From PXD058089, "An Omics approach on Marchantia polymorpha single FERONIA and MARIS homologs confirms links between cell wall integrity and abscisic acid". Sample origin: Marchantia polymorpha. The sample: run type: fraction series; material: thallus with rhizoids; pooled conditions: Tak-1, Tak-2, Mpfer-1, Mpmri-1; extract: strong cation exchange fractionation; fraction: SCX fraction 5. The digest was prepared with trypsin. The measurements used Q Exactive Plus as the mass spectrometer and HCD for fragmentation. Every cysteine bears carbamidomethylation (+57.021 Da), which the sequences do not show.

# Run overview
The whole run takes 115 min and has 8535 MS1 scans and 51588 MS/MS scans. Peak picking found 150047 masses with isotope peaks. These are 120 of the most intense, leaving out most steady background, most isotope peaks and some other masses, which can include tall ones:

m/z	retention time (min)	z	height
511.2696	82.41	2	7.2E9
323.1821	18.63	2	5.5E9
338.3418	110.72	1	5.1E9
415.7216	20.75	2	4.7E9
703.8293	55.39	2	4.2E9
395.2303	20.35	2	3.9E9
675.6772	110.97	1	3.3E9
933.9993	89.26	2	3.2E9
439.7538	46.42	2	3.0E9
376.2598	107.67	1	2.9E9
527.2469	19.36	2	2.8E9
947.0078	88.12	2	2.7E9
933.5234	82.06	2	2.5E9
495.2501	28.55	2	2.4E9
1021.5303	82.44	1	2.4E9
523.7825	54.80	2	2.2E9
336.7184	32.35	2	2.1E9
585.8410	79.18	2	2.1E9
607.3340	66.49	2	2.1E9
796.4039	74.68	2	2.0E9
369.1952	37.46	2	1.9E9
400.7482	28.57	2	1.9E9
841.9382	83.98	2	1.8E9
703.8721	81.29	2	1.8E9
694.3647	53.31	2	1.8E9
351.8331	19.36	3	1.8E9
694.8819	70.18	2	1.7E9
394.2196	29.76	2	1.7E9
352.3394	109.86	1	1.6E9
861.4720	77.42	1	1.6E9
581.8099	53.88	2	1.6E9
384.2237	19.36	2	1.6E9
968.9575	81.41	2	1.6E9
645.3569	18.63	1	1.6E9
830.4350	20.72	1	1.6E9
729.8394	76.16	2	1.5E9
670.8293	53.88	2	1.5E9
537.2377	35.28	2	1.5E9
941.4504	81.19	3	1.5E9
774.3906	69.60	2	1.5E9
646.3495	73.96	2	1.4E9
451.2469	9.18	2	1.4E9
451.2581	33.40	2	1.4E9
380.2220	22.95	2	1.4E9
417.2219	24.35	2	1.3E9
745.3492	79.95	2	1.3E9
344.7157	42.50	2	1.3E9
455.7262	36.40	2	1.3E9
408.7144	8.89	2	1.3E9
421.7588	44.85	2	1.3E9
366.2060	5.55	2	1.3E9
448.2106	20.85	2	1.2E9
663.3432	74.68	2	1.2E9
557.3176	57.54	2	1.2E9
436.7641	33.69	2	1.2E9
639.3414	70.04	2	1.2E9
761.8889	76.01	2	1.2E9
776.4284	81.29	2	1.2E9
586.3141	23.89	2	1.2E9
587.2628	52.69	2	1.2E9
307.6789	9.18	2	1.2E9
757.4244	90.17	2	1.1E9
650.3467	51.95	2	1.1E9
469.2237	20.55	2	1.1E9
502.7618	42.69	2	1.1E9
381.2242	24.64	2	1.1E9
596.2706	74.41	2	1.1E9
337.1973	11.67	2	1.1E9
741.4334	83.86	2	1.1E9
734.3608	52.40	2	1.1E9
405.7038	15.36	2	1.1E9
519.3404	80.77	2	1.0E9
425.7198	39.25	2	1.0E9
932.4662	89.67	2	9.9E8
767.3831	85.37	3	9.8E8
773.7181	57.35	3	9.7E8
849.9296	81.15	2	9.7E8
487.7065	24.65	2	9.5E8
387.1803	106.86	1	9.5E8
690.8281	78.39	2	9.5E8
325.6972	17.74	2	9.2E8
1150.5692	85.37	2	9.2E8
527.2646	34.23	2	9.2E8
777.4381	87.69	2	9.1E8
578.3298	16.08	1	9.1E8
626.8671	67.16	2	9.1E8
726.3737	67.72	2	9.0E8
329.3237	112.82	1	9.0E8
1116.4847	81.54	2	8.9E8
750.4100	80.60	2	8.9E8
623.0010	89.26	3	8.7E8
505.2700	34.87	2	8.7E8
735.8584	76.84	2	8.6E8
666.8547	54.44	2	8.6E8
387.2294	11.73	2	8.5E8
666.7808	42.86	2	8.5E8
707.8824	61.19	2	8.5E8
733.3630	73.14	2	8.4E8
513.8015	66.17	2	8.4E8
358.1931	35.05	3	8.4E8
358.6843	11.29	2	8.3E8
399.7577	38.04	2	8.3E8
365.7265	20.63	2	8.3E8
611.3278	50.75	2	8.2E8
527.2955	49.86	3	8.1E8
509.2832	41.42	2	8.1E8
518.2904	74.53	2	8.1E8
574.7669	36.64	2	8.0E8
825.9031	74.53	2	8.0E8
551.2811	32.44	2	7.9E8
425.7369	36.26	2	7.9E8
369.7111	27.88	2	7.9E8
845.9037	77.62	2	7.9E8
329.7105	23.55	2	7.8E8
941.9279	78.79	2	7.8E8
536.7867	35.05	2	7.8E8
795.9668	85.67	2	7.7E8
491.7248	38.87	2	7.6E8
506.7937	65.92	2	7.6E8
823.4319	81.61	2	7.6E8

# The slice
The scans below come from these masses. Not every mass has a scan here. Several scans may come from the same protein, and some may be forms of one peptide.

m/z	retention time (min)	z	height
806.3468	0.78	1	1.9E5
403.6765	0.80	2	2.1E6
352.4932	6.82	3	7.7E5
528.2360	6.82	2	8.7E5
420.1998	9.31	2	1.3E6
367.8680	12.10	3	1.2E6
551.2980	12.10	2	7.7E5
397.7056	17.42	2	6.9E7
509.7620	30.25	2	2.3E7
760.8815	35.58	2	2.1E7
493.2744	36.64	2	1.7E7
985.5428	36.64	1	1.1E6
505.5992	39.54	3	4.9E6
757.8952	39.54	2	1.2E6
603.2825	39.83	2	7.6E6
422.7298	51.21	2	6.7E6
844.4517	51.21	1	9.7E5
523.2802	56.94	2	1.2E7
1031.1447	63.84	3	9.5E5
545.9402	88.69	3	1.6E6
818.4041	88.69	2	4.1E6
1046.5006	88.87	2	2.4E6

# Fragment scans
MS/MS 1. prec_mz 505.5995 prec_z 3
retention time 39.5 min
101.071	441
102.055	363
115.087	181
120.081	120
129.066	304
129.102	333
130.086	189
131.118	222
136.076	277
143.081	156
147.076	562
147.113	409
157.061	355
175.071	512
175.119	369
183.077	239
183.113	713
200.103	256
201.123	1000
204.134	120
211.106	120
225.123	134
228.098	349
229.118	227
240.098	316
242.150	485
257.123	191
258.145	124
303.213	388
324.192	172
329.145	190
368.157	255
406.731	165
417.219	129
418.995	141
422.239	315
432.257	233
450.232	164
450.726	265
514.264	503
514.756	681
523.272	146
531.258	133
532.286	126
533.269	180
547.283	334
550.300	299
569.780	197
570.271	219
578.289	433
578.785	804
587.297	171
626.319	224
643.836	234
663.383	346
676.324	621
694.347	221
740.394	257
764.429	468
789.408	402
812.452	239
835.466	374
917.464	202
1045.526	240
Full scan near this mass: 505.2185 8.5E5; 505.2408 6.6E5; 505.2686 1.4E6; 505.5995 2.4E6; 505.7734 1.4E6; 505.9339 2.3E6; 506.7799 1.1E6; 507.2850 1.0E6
Leading candidate: EVLQQQIEDEKR
Reliability: near certain
Competing matches: none
Marked peaks: Q immonium (101.071); a(1) (102.055); y(1) (175.119); a(2) (201.123); b(2)-H2O (211.106); b(2) (229.118); internal-LQ (242.150); internal-QQ (257.123); internal-EK (258.145); y(2) (303.213); b(3)-H2O (324.192); y(3) (432.257); y(7)-H2O²⁺ (450.232); y(7)-NH3²⁺ (450.726); y(8)-H2O²⁺ (514.264); y(8)-NH3²⁺ (514.756); y(8)²⁺ (523.272); y(4) (547.283); y(9)-H2O²⁺ (578.289); y(9)-NH3²⁺ (578.785); y(9)²⁺ (587.297); y(10)²⁺ (643.836); y(5) (676.324); y(6) (789.408); y(7) (917.464); y(8) (1045.526)

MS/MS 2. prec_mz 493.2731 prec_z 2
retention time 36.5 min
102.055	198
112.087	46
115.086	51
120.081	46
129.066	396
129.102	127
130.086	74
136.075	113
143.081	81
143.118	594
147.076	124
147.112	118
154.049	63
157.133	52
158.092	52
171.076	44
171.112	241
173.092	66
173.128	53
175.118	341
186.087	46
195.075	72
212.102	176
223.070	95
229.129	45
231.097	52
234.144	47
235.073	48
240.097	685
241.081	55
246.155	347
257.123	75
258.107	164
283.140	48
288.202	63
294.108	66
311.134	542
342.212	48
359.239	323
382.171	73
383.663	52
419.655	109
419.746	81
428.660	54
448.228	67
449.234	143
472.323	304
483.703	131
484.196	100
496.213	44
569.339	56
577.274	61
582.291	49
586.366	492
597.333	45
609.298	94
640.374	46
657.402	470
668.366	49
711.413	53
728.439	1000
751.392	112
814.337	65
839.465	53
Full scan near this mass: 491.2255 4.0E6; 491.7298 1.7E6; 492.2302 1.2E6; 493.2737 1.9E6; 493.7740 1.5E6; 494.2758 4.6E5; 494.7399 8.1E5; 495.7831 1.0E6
Leading candidate: EQAANLIAR
Reliability: near certain
Competing matches: none
Marked peaks: a(1) (102.055); R-NH3 immonium (112.087); internal-AA-CO (115.086); internal-AA (143.081); y(1)-NH3 (158.092); y(1) (175.118); internal-AN (186.087); y(2)-NH3 (229.129); b(2)-H2O (240.097); b(2)-NH3 (241.081); y(2) (246.155); internal-AAN (257.123); b(2) (258.107); b(3)-H2O (311.134); y(3)-NH3 (342.212); y(3) (359.239); b(4)-H2O (382.171); y(4) (472.323); b(5)-H2O (496.213); y(5)-NH3 (569.339); y(5) (586.366); b(6)-H2O (609.298); y(6)-NH3 (640.374); y(6) (657.402); y(7)-NH3 (711.413); y(7) (728.439); y(8)-NH3 (839.465)

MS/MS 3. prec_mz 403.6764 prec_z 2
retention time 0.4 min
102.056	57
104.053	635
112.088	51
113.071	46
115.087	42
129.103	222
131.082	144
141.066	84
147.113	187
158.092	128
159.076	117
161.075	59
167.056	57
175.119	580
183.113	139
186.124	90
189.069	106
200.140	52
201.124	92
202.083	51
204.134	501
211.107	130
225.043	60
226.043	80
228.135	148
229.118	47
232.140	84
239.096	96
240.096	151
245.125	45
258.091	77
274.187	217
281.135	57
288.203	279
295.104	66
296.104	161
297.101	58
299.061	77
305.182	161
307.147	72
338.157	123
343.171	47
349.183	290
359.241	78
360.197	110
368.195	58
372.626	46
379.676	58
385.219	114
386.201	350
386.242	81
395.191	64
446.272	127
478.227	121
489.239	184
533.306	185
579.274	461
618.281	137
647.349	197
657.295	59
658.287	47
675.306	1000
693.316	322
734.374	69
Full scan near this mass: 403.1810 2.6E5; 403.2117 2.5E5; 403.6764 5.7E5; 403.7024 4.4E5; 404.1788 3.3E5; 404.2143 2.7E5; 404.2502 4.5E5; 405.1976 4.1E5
Leading candidate: MGEEQGR
Reliability: near certain
Competing matches: none
Marked peaks: E immonium (102.056); M immonium (104.053); R-NH3 immonium (112.088); y(1)-NH3 (158.092); a(2) (161.075); y(1) (175.119); b(2) (189.069); y(2) (232.140); y(4)²⁺ (245.125); y(6)²⁺ (338.157); y(3)-NH3 (343.171); y(3) (360.197); y(4) (489.239); y(5) (618.281); y(6)-H2O (657.295); y(6)-NH3 (658.287); y(6) (675.306)

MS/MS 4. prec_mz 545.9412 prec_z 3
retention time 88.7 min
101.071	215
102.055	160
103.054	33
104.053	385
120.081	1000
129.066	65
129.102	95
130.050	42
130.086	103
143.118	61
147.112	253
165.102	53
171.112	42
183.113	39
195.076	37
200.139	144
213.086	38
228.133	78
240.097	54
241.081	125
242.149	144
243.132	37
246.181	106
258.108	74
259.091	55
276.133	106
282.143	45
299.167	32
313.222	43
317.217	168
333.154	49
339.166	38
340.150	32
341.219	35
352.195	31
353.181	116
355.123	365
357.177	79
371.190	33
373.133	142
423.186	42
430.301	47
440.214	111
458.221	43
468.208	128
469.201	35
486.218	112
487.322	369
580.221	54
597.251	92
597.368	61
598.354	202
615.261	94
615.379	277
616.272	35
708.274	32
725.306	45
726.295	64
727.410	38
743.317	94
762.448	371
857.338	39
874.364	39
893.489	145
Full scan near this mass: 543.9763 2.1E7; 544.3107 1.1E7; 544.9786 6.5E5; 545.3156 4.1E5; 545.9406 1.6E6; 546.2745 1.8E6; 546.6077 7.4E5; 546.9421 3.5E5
Leading candidate: EENLEQMFQGIAVK
Reliability: near certain
Competing matches: none
Marked peaks: Q immonium (101.071); a(1) (102.055); M immonium (104.053); F immonium (120.081); y(1)-H2O (129.102); y(1)-NH3 (130.086); internal-GI-CO (143.118); y(1) (147.112); internal-GI (171.112); internal-NL-CO (200.139); internal-NL (228.133); internal-EQ-H2O (240.097); b(2)-H2O (241.081); internal-GIA (242.149); internal-LE (243.132); y(2) (246.181); internal-EQ (258.108); b(2) (259.091); internal-FQ (276.133); y(3) (317.217); internal-FQG (333.154); internal-ENL-H2O (339.166); internal-GIAV (341.219); internal-LEQ-H2O (353.181); b(3)-H2O (355.123); internal-ENL (357.177); internal-LEQ (371.190); b(3) (373.133); y(4) (430.301); a(4) (458.221); b(4)-H2O (468.208); b(4) (486.218); y(5) (487.322); b(5)-H2O (597.251); y(6)-NH3 (598.354); b(5) (615.261); y(6) (615.379); b(6)-H2O (725.306); b(6)-NH3 (726.295); b(6) (743.317); y(7) (762.448); b(7)-NH3 (857.338); b(7) (874.364); y(8) (893.489)

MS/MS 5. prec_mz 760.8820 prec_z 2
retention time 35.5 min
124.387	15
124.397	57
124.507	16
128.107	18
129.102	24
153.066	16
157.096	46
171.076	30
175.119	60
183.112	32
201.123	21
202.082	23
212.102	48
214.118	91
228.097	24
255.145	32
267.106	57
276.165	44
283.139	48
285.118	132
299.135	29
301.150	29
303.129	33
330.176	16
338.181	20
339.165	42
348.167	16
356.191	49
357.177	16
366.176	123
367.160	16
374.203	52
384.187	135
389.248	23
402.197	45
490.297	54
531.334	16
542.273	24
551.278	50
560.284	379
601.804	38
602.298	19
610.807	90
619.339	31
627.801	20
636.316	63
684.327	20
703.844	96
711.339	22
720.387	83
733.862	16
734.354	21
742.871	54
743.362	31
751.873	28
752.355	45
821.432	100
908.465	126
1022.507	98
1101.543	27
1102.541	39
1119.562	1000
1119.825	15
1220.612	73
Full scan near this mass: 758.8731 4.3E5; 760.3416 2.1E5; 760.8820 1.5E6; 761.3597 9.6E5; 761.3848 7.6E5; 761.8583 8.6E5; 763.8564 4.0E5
Leading candidate: VGGSTPNSTTETLTR
Reliability: near certain
Competing matches: none
Marked peaks: a(2) (129.102); b(2) (157.096); y(1) (175.119); internal-NS (202.082); internal-PN (212.102); b(3) (214.118); y(2) (276.165); b(4)-H2O (283.139); internal-NST-H2O (285.118); internal-PNS (299.135); b(4) (301.150); internal-NST (303.129); a(5) (374.203); b(5)-H2O (384.187); y(3) (389.248); b(5) (402.197); y(4) (490.297); y(10)-H2O²⁺ (551.278); y(10)²⁺ (560.284); y(11)-H2O²⁺ (601.804); y(11)-NH3²⁺ (602.298); y(11)²⁺ (610.807); y(5) (619.339); y(14)²⁺ (711.339); y(6) (720.387); prec-H2O²⁺ (751.873); y(7) (821.432); y(8) (908.465); y(9) (1022.507); y(10)-H2O (1101.543); y(10)-NH3 (1102.541); y(10) (1119.562); y(11) (1220.612)

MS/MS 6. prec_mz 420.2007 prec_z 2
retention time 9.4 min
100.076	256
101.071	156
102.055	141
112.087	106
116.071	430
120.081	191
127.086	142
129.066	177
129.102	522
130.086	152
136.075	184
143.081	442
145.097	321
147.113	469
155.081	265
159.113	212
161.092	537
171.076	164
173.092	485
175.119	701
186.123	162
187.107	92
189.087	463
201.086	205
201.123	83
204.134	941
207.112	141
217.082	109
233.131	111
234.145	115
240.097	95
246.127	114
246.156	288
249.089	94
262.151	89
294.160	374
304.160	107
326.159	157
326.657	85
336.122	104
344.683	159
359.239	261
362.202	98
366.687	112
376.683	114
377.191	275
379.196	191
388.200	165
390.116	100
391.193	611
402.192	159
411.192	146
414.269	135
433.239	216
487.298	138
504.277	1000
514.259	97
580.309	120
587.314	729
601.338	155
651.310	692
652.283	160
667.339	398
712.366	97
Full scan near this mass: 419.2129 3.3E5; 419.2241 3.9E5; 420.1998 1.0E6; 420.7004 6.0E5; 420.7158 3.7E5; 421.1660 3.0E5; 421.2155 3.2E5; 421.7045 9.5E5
Leading candidate: STM[Oxidation]LSER
Reliability: near certain
Competing matches: none
Marked peaks: E immonium (102.055); R-NH3 immonium (112.087); a(2) (161.092); b(2)-H2O (171.076); y(1) (175.119); b(2) (189.087); y(5)-CH4SO²⁺ (294.160); y(2) (304.160); y(5)²⁺ (326.159); b(3) (336.122); y(6)-CH4SO²⁺ (344.683); y(6)²⁺ (376.683); prec-CH4SO²⁺ (388.200); y(3) (391.193); prec-H2O²⁺ (411.192); y(4) (504.277); y(5)-CH4SO (587.314); y(5) (651.310)

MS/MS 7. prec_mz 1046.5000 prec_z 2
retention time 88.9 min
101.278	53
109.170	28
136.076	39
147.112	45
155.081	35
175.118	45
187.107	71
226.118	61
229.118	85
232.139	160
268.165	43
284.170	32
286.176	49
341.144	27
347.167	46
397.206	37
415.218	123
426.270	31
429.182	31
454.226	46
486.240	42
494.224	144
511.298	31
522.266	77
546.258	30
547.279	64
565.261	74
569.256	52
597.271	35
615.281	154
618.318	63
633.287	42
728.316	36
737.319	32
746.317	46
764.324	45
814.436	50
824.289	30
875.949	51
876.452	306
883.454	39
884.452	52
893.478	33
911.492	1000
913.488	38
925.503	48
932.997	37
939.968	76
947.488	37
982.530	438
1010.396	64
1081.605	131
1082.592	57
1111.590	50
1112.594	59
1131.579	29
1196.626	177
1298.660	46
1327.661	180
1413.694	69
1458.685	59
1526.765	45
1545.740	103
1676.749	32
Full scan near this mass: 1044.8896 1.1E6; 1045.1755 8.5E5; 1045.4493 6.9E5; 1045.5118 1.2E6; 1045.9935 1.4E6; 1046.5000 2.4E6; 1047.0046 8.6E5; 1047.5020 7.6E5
Leading candidate: SVVEMSMMDVAPPVASLDGR as its M+1 isotope
Reliability: near certain
Competing matches: none
Marked peaks: y(1) (175.118); b(2) (187.107); internal-VE (229.118); y(2) (232.139); b(3)-H2O (268.165); b(3) (286.176); y(3) (347.167); b(4)-H2O (397.206); b(4) (415.218); b(5) (546.258); y(5) (547.279); b(6)-H2O (615.281); y(6) (618.318); b(6) (633.287); b(7)-H2O (746.317); b(7) (764.324); y(8) (814.436); y(9)-H2O (893.478); y(9) (911.492); y(10) (982.530); b(9) (1010.396); y(11) (1081.605); y(12) (1196.626); y(13) (1327.661); y(14) (1458.685); y(15) (1545.740)

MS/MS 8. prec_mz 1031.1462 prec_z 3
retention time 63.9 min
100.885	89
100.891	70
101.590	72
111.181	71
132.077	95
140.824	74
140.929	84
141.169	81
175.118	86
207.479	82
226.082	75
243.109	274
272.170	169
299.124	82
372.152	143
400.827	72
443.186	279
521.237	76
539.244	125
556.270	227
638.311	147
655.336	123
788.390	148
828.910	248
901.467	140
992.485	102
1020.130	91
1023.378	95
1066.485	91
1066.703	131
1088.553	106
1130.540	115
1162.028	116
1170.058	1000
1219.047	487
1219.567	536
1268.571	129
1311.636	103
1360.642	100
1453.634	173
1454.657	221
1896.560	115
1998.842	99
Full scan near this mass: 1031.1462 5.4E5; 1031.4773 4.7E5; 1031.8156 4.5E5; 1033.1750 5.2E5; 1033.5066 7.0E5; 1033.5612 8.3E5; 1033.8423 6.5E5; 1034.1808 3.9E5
Leading candidate: NQEALVPEEGS[Phospho]KGKDAEVNDIAQTSEPR
Reliability: likely
Competing matches: none
Marked peaks: y(1) (175.118); b(2)-NH3 (226.082); b(2) (243.109); y(2) (272.170); b(3) (372.152); b(4) (443.186); b(5)-NH3 (539.244); b(5) (556.270); b(6)-NH3 (638.311); b(6) (655.336); y(7) (788.390); y(8) (901.467); y(19)-H3PO4²⁺ (992.485); y(10) (1130.540); y(22)-H3PO4²⁺ (1170.058); y(22)²⁺ (1219.047); y(23)-H3PO4²⁺ (1219.567); y(23)²⁺ (1268.571); y(25)-H3PO4²⁺ (1311.636); y(25)²⁺ (1360.642)

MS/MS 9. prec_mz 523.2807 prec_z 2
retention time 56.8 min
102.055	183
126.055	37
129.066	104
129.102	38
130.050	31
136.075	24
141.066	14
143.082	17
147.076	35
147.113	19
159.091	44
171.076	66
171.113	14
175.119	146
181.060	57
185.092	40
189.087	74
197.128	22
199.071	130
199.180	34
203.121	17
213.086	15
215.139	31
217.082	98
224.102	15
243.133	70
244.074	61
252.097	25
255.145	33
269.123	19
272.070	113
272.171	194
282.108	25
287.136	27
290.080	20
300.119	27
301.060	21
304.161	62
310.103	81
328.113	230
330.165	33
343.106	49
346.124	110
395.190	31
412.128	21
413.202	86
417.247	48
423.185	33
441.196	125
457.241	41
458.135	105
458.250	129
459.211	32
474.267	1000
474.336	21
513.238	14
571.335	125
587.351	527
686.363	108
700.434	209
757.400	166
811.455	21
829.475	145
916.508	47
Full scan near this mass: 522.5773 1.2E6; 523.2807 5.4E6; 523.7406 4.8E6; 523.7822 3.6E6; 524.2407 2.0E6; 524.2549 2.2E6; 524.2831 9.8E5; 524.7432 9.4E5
Leading candidate: ESELIGLER
Reliability: near certain
Competing matches: none
Marked peaks: a(1) (102.055); internal-IG (171.113); y(1) (175.119); a(2) (189.087); b(2)-H2O (199.071); internal-EL-CO (215.139); b(2) (217.082); internal-EL (243.133); y(2)-NH3 (287.136); y(2) (304.161); b(3)-H2O (328.113); internal-SEL (330.165); b(3) (346.124); y(3) (417.247); b(4)-H2O (441.196); y(4)-NH3 (457.241); b(4) (459.211); y(4) (474.267); y(5) (587.351); y(6) (700.434); y(7) (829.475); y(8) (916.508)

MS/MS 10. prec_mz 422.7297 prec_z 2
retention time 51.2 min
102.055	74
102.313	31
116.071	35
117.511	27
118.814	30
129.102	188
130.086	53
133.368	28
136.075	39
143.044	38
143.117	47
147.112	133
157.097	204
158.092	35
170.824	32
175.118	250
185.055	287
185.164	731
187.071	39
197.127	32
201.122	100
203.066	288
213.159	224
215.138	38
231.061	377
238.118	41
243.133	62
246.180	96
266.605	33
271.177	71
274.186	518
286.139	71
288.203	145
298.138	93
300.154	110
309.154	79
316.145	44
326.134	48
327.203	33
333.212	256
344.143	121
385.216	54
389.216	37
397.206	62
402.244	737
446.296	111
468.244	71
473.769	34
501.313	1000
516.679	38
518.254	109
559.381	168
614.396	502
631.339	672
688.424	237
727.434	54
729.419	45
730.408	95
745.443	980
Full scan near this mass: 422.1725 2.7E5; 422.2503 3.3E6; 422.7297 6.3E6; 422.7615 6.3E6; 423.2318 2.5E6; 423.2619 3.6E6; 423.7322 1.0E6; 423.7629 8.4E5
Leading candidate: DDLVNLR
Reliability: near certain
Competing matches: none
Marked peaks: y(1)-NH3 (158.092); y(1) (175.118); a(2) (203.066); b(2) (231.061); y(2)-NH3 (271.177); y(2) (288.203); b(3)-H2O (326.134); internal-LVN (327.203); b(3) (344.143); y(3)-NH3 (385.216); y(3) (402.244); y(4) (501.313); y(5) (614.396); y(6) (729.419)
Probably mixed in: VGELLSVK, charge 2, m/z 422.76; its peaks: y(1) (147.112); b(2) (157.097); y(2) (246.180); b(3) (286.139); y(3) (333.212); y(4) (446.296); y(5) (559.381); y(6) (688.424); y(7) (745.443)

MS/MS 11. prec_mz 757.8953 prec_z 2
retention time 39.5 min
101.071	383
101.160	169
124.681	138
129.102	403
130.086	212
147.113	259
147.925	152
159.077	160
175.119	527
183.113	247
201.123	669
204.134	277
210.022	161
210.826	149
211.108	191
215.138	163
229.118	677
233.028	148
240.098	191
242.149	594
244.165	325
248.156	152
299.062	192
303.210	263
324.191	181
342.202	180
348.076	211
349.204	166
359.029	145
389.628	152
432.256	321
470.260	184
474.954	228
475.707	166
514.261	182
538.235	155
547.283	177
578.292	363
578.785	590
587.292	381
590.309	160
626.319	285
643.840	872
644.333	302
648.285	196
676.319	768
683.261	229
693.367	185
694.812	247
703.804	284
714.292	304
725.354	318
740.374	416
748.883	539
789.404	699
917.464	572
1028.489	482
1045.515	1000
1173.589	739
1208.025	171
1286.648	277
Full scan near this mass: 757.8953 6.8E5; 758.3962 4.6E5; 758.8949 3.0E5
The same neutral mass as scan 1, at another charge and at about the same time. The peaks in common include that scan's y(3), y(4), y(5), y(6), y(7), y(8), y(9)²⁺ and y(10)²⁺.
Leading candidate: EVLQQQIEDEKR
Reliability: near certain
Competing matches: none
Marked peaks: Q immonium (101.071); y(1) (175.119); a(2) (201.123); b(2)-H2O (211.108); b(2) (229.118); internal-LQ (242.149); y(2) (303.210); b(3)-H2O (324.191); b(3) (342.202); y(3) (432.256); b(4) (470.260); y(8)-H2O²⁺ (514.261); y(4) (547.283); y(9)-H2O²⁺ (578.292); y(9)-NH3²⁺ (578.785); y(9)²⁺ (587.292); y(10)²⁺ (643.840); y(5) (676.319); y(11)²⁺ (693.367); prec-H2O²⁺ (748.883); y(6) (789.404); y(7) (917.464); y(8)-NH3 (1028.489); y(8) (1045.515); y(9) (1173.589); y(10) (1286.648)

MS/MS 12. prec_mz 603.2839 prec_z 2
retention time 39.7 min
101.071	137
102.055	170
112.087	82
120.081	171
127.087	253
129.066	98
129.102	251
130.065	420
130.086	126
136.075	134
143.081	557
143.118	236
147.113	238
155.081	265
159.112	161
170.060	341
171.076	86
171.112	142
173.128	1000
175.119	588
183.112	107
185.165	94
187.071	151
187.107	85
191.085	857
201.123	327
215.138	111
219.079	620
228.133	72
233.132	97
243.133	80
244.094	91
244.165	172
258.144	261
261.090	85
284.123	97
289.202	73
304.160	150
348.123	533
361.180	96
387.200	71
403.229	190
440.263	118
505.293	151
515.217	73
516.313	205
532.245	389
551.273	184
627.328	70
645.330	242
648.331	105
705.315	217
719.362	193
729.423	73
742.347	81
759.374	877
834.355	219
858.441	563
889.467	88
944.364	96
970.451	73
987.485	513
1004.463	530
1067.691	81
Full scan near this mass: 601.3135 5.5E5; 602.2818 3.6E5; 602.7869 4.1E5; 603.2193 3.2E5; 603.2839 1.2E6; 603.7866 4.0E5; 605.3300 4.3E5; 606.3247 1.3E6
Leading candidate: SMEVNINNER
Reliability: near certain
Competing matches: none
Marked peaks: E immonium (102.055); R-NH3 immonium (112.087); y(1) (175.119); a(2) (191.085); b(2) (219.079); y(2) (304.160); b(3) (348.123); y(4)-NH3 (515.217); y(4) (532.245); y(5) (645.330); y(6)-NH3 (742.347); y(6) (759.374); y(7) (858.441); y(8)-NH3 (970.451); y(8) (987.485)

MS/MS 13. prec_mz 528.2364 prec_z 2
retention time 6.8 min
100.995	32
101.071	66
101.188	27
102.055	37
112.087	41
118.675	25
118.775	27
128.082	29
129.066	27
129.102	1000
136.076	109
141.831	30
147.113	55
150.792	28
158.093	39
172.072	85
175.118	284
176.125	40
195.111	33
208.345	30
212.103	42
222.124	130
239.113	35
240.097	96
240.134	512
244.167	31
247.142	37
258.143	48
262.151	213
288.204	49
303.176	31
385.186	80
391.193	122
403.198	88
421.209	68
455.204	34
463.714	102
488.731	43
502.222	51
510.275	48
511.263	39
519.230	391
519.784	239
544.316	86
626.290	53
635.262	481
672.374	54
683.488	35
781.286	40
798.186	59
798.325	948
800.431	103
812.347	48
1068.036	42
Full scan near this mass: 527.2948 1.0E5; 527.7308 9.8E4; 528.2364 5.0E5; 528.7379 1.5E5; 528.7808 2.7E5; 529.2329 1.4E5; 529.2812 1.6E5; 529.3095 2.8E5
Leading candidate: EKYDEESR
Reliability: near certain
Competing matches: none
Marked peaks: a(1) (102.055); R-NH3 immonium (112.087); Y immonium (136.076); y(1)-NH3 (158.093); y(1) (175.118); b(2)-H2O (240.134); b(2) (258.143); y(2) (262.151); y(3) (391.193); b(3)-H2O (403.198); b(3) (421.209); y(7)-NH3²⁺ (455.204); y(7)²⁺ (463.714); y(4)-H2O (502.222); prec-H2O²⁺ (519.230); y(5) (635.262); y(6) (798.325)

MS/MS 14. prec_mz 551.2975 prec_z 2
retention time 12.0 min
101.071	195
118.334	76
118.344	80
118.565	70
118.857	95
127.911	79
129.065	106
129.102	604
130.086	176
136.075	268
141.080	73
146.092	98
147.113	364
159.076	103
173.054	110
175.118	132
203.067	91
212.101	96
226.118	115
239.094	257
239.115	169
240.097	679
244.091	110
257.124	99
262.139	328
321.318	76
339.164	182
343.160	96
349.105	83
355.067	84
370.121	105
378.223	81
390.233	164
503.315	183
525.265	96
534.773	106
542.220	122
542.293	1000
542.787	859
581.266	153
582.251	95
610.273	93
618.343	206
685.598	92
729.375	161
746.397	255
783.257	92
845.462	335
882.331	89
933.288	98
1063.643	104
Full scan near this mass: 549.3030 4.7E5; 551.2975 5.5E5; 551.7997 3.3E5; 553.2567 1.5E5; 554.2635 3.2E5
Leading candidate: QQVQDLKDK
Reliability: near certain
Competing matches: none
Marked peaks: a(1) (101.071); y(1)-H2O (129.102); y(1)-NH3 (130.086); y(1) (147.113); b(2)-H2O (239.115); b(2)-NH3 (240.097); internal-QD (244.091); b(2) (257.124); y(2) (262.139); b(3)-NH3 (339.164); internal-VQD (343.160); y(3) (390.233); y(4) (503.315); prec-H2O²⁺ (542.293); prec-NH3²⁺ (542.787); b(5)-H2O (581.266); b(5)-NH3 (582.251); y(5) (618.343); y(6)-NH3 (729.375); y(6) (746.397); y(7) (845.462)

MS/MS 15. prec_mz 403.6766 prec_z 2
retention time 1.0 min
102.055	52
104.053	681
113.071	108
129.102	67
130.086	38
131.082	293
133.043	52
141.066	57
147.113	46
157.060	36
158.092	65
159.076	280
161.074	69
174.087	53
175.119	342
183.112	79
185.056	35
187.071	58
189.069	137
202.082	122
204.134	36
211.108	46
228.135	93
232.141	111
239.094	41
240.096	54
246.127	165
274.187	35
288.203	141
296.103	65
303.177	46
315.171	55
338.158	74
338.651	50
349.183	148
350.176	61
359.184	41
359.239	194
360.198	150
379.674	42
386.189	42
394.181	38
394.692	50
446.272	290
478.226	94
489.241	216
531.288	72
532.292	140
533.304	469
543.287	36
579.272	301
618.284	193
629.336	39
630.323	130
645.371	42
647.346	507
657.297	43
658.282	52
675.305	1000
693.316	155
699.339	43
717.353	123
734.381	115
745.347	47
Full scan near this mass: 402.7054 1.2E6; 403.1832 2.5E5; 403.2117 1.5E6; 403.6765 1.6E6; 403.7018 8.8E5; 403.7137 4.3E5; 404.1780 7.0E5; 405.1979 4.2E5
The same precursor as scan 3. Shared peaks include scan 3's b(2), y(1), y(2), y(3), y(4), y(5), y(6) and y(6)²⁺.
Leading candidate: MGEEQGR
Reliability: near certain
Competing matches: none
Marked peaks: E immonium (102.055); M immonium (104.053); y(1)-NH3 (158.092); a(2) (161.074); y(1) (175.119); b(2) (189.069); y(2) (232.141); y(6)²⁺ (338.158); y(3) (360.198); y(4) (489.241); y(5) (618.284); y(6)-H2O (657.297); y(6)-NH3 (658.282); y(6) (675.305)

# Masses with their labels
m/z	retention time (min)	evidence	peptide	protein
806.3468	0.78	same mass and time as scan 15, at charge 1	MGEEQGR	Uncharacterized protein (A0A176VHF4)
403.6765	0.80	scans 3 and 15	MGEEQGR	Uncharacterized protein (A0A176VHF4)
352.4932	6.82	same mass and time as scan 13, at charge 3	EKYDEESR	Uncharacterized protein (A0A176VHF4)
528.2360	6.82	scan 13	EKYDEESR	Uncharacterized protein (A0A176VHF4)
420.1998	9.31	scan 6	STM[Oxidation]LSER	Uncharacterized protein (A0A176VHF4)
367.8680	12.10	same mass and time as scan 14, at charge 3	QQVQDLKDK	Uncharacterized protein (A0A176VHF4)
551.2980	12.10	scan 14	QQVQDLKDK	Uncharacterized protein (A0A176VHF4)
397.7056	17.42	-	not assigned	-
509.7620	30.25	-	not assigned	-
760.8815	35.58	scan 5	VGGSTPNSTTETLTR	Uncharacterized protein (A0A176VHF4)
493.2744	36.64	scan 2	EQAANLIAR	Uncharacterized protein (A0A176VHF4)
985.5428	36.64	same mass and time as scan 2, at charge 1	EQAANLIAR	Uncharacterized protein (A0A176VHF4)
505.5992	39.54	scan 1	EVLQQQIEDEKR	Uncharacterized protein (A0A176VHF4)
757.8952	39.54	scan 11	EVLQQQIEDEKR	Uncharacterized protein (A0A176VHF4)
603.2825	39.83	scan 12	SMEVNINNER	Uncharacterized protein (A0A176VHF4)
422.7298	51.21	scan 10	DDLVNLR	Uncharacterized protein (A0A176VHF4)
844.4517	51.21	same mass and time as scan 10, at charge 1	DDLVNLR	Uncharacterized protein (A0A176VHF4)
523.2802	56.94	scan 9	ESELIGLER	Uncharacterized protein (A0A176VHF4)
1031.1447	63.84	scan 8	NQEALVPEEGS[Phospho]KGKDAEVNDIAQTSEPR (uncertain)	Uncharacterized protein (A0A176VHF4), if the peptide is right
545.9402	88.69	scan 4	EENLEQMFQGIAVK	Uncharacterized protein (A0A176VHF4)
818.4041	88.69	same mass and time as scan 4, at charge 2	EENLEQMFQGIAVK	Uncharacterized protein (A0A176VHF4)
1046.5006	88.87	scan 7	SVVEMSMMDVAPPVASLDGR as its M+1 isotope	Uncharacterized protein (A0A176VHF4)

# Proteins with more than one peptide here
- Scans 1, 2, 3, 4, 5, 6, 7, 9, 10, 11, 12, 13, 14 and 15: 12 peptides of Uncharacterized protein (AXG93_4751s1330, A0A176VHF4). These scans cover residues 36-50, 56-75, 158-166, 403-412, 434-440, 510-530, 574-582, 603-609, 617-628, 701-708 and 822-830 of its 1469 residues. Scan 8 may belong here too.